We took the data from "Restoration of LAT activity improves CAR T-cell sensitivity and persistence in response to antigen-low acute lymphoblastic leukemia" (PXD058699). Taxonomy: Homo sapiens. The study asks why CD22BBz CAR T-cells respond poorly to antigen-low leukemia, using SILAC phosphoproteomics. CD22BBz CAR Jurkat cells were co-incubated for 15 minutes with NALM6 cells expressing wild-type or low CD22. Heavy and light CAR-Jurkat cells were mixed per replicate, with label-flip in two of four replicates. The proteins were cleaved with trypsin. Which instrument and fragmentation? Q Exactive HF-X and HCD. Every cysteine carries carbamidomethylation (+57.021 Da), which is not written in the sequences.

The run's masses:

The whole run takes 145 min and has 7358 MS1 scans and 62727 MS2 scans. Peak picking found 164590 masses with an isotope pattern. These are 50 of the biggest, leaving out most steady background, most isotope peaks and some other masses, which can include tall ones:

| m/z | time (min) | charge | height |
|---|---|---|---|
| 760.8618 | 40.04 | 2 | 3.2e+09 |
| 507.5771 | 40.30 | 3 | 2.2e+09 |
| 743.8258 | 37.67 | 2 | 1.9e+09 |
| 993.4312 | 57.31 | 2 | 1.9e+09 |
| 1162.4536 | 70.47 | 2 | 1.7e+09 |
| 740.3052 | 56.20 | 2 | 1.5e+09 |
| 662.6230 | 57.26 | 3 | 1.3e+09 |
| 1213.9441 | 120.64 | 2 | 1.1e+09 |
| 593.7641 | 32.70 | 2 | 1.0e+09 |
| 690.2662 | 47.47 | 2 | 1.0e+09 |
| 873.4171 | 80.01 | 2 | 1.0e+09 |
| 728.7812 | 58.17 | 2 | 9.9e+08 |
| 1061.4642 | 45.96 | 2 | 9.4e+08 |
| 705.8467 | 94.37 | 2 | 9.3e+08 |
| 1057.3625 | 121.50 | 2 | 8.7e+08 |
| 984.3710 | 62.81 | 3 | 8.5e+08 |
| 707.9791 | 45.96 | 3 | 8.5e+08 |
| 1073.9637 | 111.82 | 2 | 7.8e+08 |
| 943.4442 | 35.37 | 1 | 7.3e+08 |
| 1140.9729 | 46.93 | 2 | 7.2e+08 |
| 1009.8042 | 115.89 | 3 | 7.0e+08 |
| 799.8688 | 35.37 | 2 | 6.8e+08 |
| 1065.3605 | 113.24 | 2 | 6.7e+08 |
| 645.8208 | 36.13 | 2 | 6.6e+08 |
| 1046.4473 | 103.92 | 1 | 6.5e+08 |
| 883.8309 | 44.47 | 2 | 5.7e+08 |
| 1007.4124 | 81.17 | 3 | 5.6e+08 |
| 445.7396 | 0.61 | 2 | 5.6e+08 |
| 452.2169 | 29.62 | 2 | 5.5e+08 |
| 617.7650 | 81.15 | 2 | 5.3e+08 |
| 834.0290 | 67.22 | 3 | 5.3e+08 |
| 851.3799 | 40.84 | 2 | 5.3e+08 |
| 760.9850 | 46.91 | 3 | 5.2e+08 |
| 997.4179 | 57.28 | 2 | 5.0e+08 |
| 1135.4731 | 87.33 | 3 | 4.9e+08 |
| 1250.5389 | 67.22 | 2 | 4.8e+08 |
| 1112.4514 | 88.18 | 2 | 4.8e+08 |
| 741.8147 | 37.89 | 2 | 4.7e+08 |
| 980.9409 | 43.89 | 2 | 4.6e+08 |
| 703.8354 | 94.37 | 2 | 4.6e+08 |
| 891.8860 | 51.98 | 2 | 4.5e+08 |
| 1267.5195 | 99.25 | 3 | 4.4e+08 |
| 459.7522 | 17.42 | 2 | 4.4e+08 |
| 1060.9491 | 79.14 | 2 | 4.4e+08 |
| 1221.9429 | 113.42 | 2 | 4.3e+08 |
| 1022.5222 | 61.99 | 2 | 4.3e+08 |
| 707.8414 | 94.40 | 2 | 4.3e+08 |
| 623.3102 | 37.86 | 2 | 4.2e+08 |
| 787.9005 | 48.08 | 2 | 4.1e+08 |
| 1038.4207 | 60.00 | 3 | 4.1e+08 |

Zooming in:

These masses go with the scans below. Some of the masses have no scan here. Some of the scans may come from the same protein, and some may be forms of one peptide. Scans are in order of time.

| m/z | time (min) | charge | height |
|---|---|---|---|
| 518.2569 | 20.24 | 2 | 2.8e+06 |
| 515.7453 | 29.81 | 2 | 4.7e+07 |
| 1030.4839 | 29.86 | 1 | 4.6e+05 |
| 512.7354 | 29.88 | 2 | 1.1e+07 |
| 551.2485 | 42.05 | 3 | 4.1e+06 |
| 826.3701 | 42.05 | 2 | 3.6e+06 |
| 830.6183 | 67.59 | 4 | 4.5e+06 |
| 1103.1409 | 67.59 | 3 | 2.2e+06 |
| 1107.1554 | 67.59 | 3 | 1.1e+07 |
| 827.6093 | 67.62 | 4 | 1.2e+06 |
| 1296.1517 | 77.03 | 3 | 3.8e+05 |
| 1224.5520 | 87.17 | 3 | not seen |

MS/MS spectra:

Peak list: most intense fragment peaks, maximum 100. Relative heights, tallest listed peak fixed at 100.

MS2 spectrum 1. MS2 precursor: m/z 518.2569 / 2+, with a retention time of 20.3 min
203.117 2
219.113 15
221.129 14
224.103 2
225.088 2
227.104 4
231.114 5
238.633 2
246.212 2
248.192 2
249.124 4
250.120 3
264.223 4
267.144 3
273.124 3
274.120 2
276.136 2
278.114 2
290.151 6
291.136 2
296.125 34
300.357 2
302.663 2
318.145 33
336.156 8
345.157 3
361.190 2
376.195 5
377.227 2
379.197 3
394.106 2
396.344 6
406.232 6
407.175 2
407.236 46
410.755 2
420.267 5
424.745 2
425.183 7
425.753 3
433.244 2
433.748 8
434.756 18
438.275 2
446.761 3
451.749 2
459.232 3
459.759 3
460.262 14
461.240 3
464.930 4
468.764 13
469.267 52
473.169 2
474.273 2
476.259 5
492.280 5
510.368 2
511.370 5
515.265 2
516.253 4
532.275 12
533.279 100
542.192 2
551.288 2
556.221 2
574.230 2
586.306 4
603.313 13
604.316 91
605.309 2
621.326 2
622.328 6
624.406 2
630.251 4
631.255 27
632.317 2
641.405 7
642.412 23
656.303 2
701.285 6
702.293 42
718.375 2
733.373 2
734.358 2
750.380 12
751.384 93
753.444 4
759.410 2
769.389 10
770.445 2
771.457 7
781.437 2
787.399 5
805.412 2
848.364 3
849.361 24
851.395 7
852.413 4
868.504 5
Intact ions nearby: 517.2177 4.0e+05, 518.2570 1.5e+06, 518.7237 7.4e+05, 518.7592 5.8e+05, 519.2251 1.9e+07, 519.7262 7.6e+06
Possible peptides:
#1 S[+79.9663]PEMDK[+4.0251]LK[+4.0251] [0.99]
Protein: Zinc finger ZZ-type and EF-hand domain-containing protein 1 (ZZEF1, O43149)
What each peak is: 264.223 (y2); 396.344 (y3); 511.370 (y4); 642.412 (y5); 771.457 (y6); 868.504 (y7); 434.756 (y7++); 394.106 (b3); 246.212 (y2-H2O); 624.406 (y5-H2O); 753.444 (y6-H2O); 377.227 (y6-H2O++); 425.753 (y7-H2O++); 296.125 (b3-H3PO4); 542.192 (b5-H3PO4); 787.399 (b7-H3PO4); 469.267 (precursor-H3PO4++)

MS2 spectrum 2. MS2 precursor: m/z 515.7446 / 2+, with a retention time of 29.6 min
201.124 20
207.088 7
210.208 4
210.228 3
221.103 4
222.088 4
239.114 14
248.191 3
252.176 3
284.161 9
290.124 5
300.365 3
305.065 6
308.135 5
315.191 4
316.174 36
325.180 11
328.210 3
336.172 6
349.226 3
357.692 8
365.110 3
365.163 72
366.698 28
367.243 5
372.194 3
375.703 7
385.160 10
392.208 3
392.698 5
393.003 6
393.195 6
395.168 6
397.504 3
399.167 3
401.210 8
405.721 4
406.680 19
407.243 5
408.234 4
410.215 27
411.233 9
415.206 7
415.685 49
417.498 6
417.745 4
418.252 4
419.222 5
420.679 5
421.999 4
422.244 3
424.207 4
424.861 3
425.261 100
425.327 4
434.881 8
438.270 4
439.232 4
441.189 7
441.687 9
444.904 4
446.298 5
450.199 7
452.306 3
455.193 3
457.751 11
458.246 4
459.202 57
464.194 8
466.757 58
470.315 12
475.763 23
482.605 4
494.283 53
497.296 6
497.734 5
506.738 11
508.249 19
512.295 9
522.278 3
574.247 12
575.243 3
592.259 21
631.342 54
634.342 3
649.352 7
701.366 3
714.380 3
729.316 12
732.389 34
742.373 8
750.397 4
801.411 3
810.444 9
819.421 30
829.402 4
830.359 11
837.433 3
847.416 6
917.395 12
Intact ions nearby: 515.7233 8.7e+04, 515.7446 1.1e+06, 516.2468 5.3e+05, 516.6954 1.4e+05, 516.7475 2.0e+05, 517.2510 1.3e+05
Possible peptides:
#1 LSTHS[+79.9663]PFR[+6.0201] [0.99]
Protein: Protein 4.1 (EPB41, P11171)
What each peak is: 328.210 (y2); 425.261 (y3); 592.259 (y4); 729.316 (y5); 365.163 (y5++); 830.359 (y6); 415.685 (y6++); 917.395 (y7); 459.202 (y7++); 201.124 (b2); 439.232 (b4); 408.234 (y3-NH3); 494.283 (y4-H3PO4); 574.247 (y4-H2O); 575.243 (y4-NH3); 631.342 (y5-H3PO4); 316.174 (y5-H3PO4++); 732.389 (y6-H3PO4); 366.698 (y6-H3PO4++); 406.680 (y6-H2O++); 819.421 (y7-H3PO4); 410.215 (y7-H3PO4++); 450.199 (y7-H2O++); 284.161 (b3-H2O); 508.249 (b5-H3PO4); 411.233 (a4); 466.757 (precursor-H3PO4++); 506.738 (precursor-H2O++); 221.103 (TH-H2O internal); 239.114 (TH internal); 305.065 (HS[+79.9663] internal)

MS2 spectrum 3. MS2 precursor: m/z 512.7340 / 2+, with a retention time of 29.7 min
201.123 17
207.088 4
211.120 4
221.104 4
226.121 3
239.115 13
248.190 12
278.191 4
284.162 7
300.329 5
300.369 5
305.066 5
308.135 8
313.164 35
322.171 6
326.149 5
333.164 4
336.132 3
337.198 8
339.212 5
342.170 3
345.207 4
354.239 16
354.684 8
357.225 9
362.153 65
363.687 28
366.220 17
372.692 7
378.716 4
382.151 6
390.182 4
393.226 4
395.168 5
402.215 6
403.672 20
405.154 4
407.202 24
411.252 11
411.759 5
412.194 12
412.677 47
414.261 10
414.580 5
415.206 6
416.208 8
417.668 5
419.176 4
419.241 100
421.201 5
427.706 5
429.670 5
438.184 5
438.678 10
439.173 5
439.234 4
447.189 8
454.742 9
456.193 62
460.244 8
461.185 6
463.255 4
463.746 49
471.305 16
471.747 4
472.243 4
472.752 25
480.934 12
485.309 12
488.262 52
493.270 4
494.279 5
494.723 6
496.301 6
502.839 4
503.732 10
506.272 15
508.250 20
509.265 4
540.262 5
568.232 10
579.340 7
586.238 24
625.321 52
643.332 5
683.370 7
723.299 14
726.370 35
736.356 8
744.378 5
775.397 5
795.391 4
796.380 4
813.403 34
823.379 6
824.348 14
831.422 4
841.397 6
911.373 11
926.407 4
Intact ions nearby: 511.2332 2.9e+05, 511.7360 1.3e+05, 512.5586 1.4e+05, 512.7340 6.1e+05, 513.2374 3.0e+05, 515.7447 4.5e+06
Compared with scan 2, this peptide measures about 6.02 Da lighter. The peaks in common include that scan's b2 and b4. Shifted by that mass, divided by the ion's charge: scan 2's y3 to 419.241, y4 to 586.238, y5 to 723.299, y5++ to 362.153, y6 to 824.348.
Possible peptides:
#1 LSTHS[+79.9663]PFR [0.99]
Protein: Protein 4.1 (EPB41, P11171)
What each peak is: 419.241 (y3); 586.238 (y4); 723.299 (y5); 362.153 (y5++); 824.348 (y6); 412.677 (y6++); 911.373 (y7); 456.193 (y7++); 201.123 (b2); 439.234 (b4); 402.215 (y3-NH3); 488.262 (y4-H3PO4); 568.232 (y4-H2O); 625.321 (y5-H3PO4); 313.164 (y5-H3PO4++); 726.370 (y6-H3PO4); 363.687 (y6-H3PO4++); 403.672 (y6-H2O++); 813.403 (y7-H3PO4); 407.202 (y7-H3PO4++); 447.189 (y7-H2O++); 284.162 (b3-H2O); 508.250 (b5-H3PO4); 463.746 (precursor-H3PO4++); 503.732 (precursor-H2O++); 211.120 (TH-CO internal); 221.104 (TH-H2O internal); 239.115 (TH internal); 305.066 (HS[+79.9663] internal); 308.135 (STH-H2O internal); 326.149 (STH internal)

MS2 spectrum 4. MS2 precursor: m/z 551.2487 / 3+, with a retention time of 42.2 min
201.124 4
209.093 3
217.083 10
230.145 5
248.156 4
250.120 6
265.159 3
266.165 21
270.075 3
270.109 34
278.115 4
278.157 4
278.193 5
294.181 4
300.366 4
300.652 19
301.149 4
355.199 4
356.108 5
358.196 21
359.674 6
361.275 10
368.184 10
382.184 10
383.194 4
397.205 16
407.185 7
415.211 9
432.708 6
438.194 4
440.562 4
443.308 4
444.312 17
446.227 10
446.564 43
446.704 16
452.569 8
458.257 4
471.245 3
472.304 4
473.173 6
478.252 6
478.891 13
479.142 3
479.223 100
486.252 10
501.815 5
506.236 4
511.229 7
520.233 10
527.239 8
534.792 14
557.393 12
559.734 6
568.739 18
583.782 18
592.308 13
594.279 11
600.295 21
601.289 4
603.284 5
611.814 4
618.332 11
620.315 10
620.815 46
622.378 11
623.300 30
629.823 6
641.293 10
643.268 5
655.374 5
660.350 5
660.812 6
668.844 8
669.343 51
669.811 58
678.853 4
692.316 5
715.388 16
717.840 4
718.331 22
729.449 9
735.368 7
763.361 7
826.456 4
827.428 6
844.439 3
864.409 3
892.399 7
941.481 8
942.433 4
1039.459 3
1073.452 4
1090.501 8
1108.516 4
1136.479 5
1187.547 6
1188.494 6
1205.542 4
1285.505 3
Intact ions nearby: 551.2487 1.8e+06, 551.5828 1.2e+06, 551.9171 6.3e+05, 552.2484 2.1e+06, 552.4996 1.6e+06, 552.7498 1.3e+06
Possible peptides:
#1 ESPGDLTR[+6.0201]S[+79.9663]PEMDK[+4.0251] [0.85]
#2 ESPGDLT[+79.9663]R[+6.0201]SPEMDK[+4.0251] [0.10]
Too few site-determining ions to place the modification firmly.
Protein: Zinc finger ZZ-type and EF-hand domain-containing protein 1 (ZZEF1, O43149)
What each peak is under the best match: 266.165 (y2); 397.205 (y3); 623.300 (y5); 527.239 (y8++); 583.782 (y9++); 641.293 (y10++); 669.811 (y11++); 718.331 (y12++); 479.223 (y12+++); 217.083 (b2); 248.156 (y2-H2O); 692.316 (y6-H3PO4); 478.252 (y8-H3PO4++); 534.792 (y9-H3PO4++); 592.308 (y10-H3PO4++); 620.815 (y11-H3PO4++); 669.343 (y12-H3PO4++); 270.109 (PGD internal); 383.194 (PGDL internal); 473.173 (PEMD internal)

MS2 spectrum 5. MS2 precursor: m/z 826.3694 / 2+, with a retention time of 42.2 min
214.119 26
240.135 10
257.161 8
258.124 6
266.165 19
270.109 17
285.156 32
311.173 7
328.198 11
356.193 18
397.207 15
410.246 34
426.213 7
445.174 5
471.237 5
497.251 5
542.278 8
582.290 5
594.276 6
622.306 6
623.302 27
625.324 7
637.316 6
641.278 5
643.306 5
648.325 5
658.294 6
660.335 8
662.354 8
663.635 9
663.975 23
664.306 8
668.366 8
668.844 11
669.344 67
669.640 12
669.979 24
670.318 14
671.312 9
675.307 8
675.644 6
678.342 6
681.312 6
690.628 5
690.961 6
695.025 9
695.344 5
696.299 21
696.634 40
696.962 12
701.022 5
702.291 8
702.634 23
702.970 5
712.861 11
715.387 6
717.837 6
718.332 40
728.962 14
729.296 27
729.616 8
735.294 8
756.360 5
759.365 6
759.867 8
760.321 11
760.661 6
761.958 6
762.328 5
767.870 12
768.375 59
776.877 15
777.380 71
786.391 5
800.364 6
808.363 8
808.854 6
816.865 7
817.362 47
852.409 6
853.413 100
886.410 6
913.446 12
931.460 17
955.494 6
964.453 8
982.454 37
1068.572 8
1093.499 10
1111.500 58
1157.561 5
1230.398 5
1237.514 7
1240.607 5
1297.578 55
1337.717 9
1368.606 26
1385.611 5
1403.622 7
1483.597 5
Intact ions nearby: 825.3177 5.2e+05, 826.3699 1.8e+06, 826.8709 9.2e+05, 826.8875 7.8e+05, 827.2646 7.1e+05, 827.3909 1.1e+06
The same neutral mass as scan 4, at another charge and at about the same time. Shared peaks include scan 4's y2, y3, y5 and y12++.
Possible peptides:
#1 ESPGDLTR[+6.0201]S[+79.9663]PEMDK[+4.0251] [0.90]
#2 ESPGDLT[+79.9663]R[+6.0201]SPEMDK[+4.0251] [0.10]
Too few site-determining ions to place the modification firmly.
Protein: Zinc finger ZZ-type and EF-hand domain-containing protein 1 (ZZEF1, O43149)
What each peak is under the best match: 266.165 (y2); 397.207 (y3); 623.302 (y5); 718.332 (y12++); 955.494 (y8-H3PO4); 1068.572 (y9-H3PO4); 1240.607 (y11-H3PO4); 669.344 (y12-H3PO4++); 712.861 (y13-H3PO4++); 931.460 (b9-H3PO4); 1157.561 (b11-H3PO4); 1237.514 (b11-H2O); 1403.622 (b13-H3PO4); 1483.597 (b13-H2O); 777.380 (precursor-H3PO4++); 817.362 (precursor-H2O++); 270.109 (PGD internal)

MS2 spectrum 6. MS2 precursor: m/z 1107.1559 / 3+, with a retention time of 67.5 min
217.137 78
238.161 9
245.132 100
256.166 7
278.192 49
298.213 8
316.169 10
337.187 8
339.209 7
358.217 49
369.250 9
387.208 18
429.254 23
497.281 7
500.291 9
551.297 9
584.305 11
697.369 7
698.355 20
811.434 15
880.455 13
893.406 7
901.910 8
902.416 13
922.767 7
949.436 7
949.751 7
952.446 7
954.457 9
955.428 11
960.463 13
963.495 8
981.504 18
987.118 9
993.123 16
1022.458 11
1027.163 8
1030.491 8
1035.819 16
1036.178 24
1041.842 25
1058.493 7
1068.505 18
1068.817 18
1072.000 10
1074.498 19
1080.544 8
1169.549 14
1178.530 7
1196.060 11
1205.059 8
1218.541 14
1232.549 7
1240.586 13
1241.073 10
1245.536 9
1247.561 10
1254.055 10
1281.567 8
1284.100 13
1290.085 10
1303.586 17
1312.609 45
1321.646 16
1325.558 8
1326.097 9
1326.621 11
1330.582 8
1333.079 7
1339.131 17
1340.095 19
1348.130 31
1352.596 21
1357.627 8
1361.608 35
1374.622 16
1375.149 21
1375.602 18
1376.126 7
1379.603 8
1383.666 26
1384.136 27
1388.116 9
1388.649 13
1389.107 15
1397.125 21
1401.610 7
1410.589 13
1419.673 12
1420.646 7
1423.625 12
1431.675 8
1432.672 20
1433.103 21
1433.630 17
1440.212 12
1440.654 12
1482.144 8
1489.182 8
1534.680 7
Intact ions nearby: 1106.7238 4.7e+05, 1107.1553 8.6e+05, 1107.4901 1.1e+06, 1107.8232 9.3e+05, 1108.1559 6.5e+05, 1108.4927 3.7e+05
Possible peptides:
#1 MLLAAGSAASGNNHR[+6.0201]DDDTAS[+79.9663]VTS[+79.9663]LNSSATGR[+6.0201] [0.90]
Protein: Isoform 16 of Transcription initiation factor TFIID subunit 1 (TAF1, P21675-16) (or a close relative)
What each peak is: 238.161 (y2); 339.209 (y3); 497.281 (y5); 584.305 (y6); 698.355 (y7); 811.434 (y8); 1410.589 (y27++); 245.132 (b2); 358.217 (b3); 429.254 (b4); 500.291 (b5); 901.910 (b18++); 952.446 (b19++); 880.455 (y9-H3PO4); 981.504 (y10-H3PO4); 1419.673 (y14-H3PO4); 1534.680 (y15-H3PO4); 1218.541 (y23-H3PO4++); 1254.055 (y24-H3PO4++); 1333.079 (y26-H3PO4++); 1361.608 (y27-H3PO4++); 1397.125 (y28-H3PO4++); 1489.182 (y30-H3PO4++); 697.369 (b8-H2O); 893.406 (b18-NH3++); 1072.000 (b22-H3PO4++); 217.137 (a2); 1074.498 (precursor-H3PO4+++); 256.166 (LAA internal); 298.213 (LLA internal); 369.250 (LLAA internal); 902.416 (b18++ iso1)

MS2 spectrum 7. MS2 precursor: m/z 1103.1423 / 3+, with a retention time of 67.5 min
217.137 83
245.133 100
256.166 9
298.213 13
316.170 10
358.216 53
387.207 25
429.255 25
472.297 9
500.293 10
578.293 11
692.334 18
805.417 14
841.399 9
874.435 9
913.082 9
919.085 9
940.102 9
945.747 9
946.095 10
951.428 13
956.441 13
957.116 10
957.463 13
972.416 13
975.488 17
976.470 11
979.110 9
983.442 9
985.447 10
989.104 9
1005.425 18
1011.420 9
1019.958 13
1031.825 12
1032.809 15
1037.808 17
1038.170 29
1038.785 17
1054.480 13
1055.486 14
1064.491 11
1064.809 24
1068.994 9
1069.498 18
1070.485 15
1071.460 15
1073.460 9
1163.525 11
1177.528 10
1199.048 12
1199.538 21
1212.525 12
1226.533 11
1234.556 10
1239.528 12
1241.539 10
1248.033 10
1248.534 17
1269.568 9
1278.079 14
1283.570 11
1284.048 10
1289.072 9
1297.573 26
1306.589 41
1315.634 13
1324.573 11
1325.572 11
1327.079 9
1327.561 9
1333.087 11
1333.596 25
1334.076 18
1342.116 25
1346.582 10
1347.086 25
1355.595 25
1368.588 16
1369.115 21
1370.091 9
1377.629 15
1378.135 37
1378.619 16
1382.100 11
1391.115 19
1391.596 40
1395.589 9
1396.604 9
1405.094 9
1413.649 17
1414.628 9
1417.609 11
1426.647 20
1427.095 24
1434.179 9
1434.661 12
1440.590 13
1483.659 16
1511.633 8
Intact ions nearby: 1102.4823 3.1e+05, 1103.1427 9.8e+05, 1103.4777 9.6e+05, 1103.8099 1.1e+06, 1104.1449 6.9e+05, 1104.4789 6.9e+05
Relative to scan 6, the neutral mass is about 12.04 Da lighter. The peaks in common include that scan's b2, b3, b4 and b5.
Possible peptides:
#1 MLLAAGSAASGNNHRDDDTAS[+79.9663]VTS[+79.9663]LNSSATGR [0.90]
#2 MLLAAGSAASGNNHRDDDT[+79.9663]ASVTS[+79.9663]LNSSATGR [0.05]
Too few site-determining ions to place the modification firmly.
Protein: Isoform 16 of Transcription initiation factor TFIID subunit 1 (TAF1, P21675-16) (or a close relative)
What each peak is under the best match: 578.293 (y6); 692.334 (y7); 805.417 (y8); 972.416 (y9); 1073.460 (y10); 1511.633 (y14); 245.133 (b2); 358.216 (b3); 429.255 (b4); 500.293 (b5); 841.399 (b17++); 874.435 (y9-H3PO4); 975.488 (y10-H3PO4); 1413.649 (y14-H3PO4); 1212.525 (y23-H3PO4++); 1248.033 (y24-H3PO4++); 1283.570 (y25-H3PO4++); 1327.079 (y26-H3PO4++); 1355.595 (y27-H3PO4++); 1391.115 (y28-H3PO4++); 1068.994 (b22-H3PO4++); 217.137 (a2); 472.297 (a5); 1070.485 (precursor-H3PO4+++); 256.166 (LAA internal); 298.213 (LLA internal); 1069.498 (b22-H3PO4++ iso1); 1248.534 (y24-H3PO4++ iso1)

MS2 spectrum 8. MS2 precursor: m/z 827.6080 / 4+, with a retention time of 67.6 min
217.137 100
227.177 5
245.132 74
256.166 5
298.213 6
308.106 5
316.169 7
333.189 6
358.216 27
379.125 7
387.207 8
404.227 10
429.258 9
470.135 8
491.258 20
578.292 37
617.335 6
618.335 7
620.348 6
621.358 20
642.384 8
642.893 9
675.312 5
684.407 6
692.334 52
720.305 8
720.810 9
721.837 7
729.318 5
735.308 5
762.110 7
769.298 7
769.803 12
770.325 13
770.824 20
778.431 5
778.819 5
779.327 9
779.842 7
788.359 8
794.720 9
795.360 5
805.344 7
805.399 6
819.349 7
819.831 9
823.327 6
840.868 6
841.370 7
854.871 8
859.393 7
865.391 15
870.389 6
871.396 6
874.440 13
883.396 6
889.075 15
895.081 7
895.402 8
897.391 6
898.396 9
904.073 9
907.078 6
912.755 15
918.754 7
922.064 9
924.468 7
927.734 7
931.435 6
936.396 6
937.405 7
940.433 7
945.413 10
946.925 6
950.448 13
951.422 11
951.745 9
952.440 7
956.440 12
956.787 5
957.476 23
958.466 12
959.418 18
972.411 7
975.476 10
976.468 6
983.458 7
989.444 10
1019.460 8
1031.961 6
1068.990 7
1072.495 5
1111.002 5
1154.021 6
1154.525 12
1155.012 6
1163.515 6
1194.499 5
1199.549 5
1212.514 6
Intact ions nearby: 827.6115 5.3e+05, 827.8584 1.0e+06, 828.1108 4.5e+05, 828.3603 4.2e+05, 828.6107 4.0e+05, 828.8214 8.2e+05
Possible peptides:
#1 MLLAAGSAASGNNHRDDDTAS[+79.9663]VTS[+79.9663]LNSSATGR [0.30]
#2 MLLAAGSAASGNNHRDDDT[+79.9663]ASVTS[+79.9663]LNSSATGR [0.25]
#3 MLLAAGSAAS[+79.9663]GNNHRDDDTASVTS[+79.9663]LNSSATGR [0.25]
#4 MLLAAGS[+79.9663]AASGNNHRDDDTASVTS[+79.9663]LNSSATGR [0.05]
Too few site-determining ions to place the modification firmly.
Protein: Isoform 16 of Transcription initiation factor TFIID subunit 1 (TAF1, P21675-16) (or a close relative)
What each peak is under the best match: 333.189 (y3); 404.227 (y4); 491.258 (y5); 578.292 (y6); 692.334 (y7); 972.411 (y9); 245.132 (b2); 358.216 (b3); 429.258 (b4); 675.312 (y7-NH3); 874.440 (y9-H3PO4); 1154.525 (y11-H2O); 1212.514 (y23-H3PO4++); 1019.460 (b21-H3PO4++); 1068.990 (b22-H3PO4++); 217.137 (a2); 256.166 (LAA internal); 298.213 (LLA internal)

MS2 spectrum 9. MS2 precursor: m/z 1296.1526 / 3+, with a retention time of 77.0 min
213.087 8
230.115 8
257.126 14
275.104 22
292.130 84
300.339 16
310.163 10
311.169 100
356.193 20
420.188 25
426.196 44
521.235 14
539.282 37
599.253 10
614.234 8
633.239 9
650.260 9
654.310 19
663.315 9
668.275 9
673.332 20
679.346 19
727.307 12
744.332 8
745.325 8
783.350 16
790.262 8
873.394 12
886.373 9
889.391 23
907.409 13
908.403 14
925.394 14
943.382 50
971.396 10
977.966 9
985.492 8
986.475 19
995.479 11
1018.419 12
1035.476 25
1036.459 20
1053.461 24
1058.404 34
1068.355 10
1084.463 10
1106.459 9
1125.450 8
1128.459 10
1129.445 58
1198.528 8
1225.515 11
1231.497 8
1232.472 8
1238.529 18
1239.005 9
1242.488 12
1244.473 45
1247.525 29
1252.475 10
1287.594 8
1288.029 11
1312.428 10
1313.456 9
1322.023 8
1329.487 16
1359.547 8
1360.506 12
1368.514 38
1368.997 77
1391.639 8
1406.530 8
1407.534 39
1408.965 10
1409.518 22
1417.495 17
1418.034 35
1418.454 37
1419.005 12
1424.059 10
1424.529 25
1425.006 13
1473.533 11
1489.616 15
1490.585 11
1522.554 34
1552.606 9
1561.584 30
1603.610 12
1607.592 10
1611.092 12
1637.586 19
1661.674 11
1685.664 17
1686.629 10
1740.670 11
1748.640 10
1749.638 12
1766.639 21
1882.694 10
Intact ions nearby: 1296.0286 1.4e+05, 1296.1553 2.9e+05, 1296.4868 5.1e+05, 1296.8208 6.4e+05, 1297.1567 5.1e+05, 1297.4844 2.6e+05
Possible peptides:
#1 YQQTM[+15.9949]GSLQPLCHS[+79.9663]DYDEDDYDADCEDIDCK[+4.0251] [0.98]
Protein: Isoform 16 of Transcription initiation factor TFIID subunit 1 (TAF1, P21675-16) (or a close relative)
What each peak is: 311.169 (y2); 426.196 (y3); 539.282 (y4); 654.310 (y5); 783.350 (y6); 943.382 (y7); 1058.404 (y8); 1129.445 (y9); 1244.473 (y10); 1407.534 (y11); 1522.554 (y12); 1637.586 (y13); 1766.639 (y14); 1312.428 (y20++); 1417.495 (y22++); 292.130 (b2); 420.188 (b3); 521.235 (b4); 668.275 (b5); 925.394 (b8); 1053.461 (b9); 1125.450 (b18++); 614.234 (y10-NH3++); 1748.640 (y14-H2O); 1368.514 (y22-H3PO4++); 1408.965 (y22-NH3++); 275.104 (b2-NH3); 650.260 (b5-H2O); 907.409 (b8-H2O); 1036.459 (b9-NH3); 1313.456 (b21-NH3++); 1406.530 (b23-NH3++); 230.115 (QT internal); 257.126 (QQ internal); 790.262 (PLCHS[+79.9663]D internal); 1749.638 (y14-H2O iso1)

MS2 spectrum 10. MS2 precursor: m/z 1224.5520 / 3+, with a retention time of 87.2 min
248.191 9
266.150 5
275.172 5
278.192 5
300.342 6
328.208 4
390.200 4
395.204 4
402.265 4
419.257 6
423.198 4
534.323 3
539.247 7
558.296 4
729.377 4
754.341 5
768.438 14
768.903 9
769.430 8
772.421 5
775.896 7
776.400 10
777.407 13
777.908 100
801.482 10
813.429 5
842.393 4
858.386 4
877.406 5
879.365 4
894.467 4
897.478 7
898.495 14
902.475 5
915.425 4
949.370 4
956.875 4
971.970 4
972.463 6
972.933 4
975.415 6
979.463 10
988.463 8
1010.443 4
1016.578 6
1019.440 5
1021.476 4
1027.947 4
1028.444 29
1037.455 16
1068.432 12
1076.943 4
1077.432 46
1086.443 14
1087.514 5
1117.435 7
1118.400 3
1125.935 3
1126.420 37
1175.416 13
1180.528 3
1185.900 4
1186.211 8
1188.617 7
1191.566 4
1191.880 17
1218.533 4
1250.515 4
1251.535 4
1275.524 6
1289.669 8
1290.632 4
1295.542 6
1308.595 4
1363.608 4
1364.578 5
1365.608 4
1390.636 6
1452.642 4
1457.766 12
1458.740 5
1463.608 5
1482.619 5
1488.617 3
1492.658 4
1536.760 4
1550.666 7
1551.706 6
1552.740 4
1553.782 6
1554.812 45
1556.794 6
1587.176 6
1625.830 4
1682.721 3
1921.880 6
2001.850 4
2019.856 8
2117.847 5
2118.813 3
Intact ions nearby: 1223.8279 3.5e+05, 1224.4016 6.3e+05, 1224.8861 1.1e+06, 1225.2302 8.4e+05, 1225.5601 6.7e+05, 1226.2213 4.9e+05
Possible peptides:
#1 T[+79.9663]SSVVEEHFQAS[+79.9663]VSPTEAAPPATGDQSPGLGTQPK[+4.0251] [0.30]
#2 T[+79.9663]SSVVEEHFQASVS[+79.9663]PTEAAPPATGDQSPGLGTQPK[+4.0251] [0.25]
#3 TSS[+79.9663]VVEEHFQASVS[+79.9663]PTEAAPPATGDQSPGLGTQPK[+4.0251] [0.10]
#4 TSS[+79.9663]VVEEHFQAS[+79.9663]VSPTEAAPPATGDQSPGLGTQPK[+4.0251] [0.10]
Too few site-determining ions to place the modification firmly.
Protein: Zinc finger ZZ-type and EF-hand domain-containing protein 1 (ZZEF1, O43149), if the peptide is right
What each peak is under the best match: 248.191 (y2); 534.323 (y5); 801.482 (y8); 1016.578 (y10); 1188.617 (y12); 1289.669 (y13); 1457.766 (y15); 729.377 (y15++); 1554.812 (y16); 777.908 (y16++); 1625.830 (y17); 813.429 (y17++); 949.370 (b8); 1295.542 (b11); 2117.847 (b19); 768.903 (y16-H2O++); 1364.578 (b12-H3PO4); 1463.608 (b13-H3PO4); 1550.666 (b14-H3PO4); 2019.856 (b19-H3PO4); 1010.443 (b19-H3PO4++); 1191.880 (precursor-H3PO4+++); 1218.533 (precursor-H2O+++); 266.150 (APP internal); 539.247 (PPATGD internal)

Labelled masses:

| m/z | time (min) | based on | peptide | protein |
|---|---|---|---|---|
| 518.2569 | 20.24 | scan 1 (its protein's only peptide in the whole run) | S[+79.9663]PEMDK[+4.0251]LK[+4.0251] | ZZEF1 (rests on one peptide) |
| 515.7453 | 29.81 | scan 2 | LSTHS[+79.9663]PFR[+6.0201] | EPB41 |
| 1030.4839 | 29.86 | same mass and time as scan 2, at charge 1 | LSTHS[+79.9663]PFR[+6.0201] | EPB41 |
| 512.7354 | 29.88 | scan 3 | LSTHS[+79.9663]PFR | EPB41 |
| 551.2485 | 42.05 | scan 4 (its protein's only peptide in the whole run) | ESPGDLTR[+6.0201]S[+79.9663]PEMDK[+4.0251] (site uncertain) | ZZEF1 (rests on one peptide) |
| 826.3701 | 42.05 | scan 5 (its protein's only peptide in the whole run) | ESPGDLTR[+6.0201]S[+79.9663]PEMDK[+4.0251] (site uncertain) | ZZEF1 (rests on one peptide) |
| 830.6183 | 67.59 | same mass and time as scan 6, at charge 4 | MLLAAGSAASGNNHR[+6.0201]DDDTAS[+79.9663]VTS[+79.9663]LNSSATGR[+6.0201] | TAF1 (or a close relative) |
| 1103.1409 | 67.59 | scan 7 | MLLAAGSAASGNNHRDDDTAS[+79.9663]VTS[+79.9663]LNSSATGR (site uncertain) | TAF1 (or a close relative) |
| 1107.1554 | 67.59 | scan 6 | MLLAAGSAASGNNHR[+6.0201]DDDTAS[+79.9663]VTS[+79.9663]LNSSATGR[+6.0201] | TAF1 (or a close relative) |
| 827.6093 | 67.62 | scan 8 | MLLAAGSAASGNNHRDDDTAS[+79.9663]VTS[+79.9663]LNSSATGR (site uncertain) | TAF1 (or a close relative) |
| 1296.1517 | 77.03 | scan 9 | YQQTM[+15.9949]GSLQPLCHS[+79.9663]DYDEDDYDADCEDIDCK[+4.0251] | TAF1 (or a close relative) |
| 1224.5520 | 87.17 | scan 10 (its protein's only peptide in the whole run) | T[+79.9663]SSVVEEHFQAS[+79.9663]VSPTEAAPPATGDQSPGLGTQPK[+4.0251] (only a guess) | ZZEF1, if the peptide is right (rests on one peptide) |

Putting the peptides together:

- Scans 1, 4 and 5: 2 peptides of Zinc finger ZZ-type and EF-hand domain-containing protein 1 (ZZEF1, O43149). These scans cover residues 232-247 of its 2961 residues. Scan 10 may belong here too.
- Scans 6, 7, 8 and 9: 2 peptides of Isoform 16 of Transcription initiation factor TFIID subunit 1 (TAF1, P21675-16). These scans cover residues 124-154 and 1153-1184 of its 1853 residues. Each could also come from a close relative.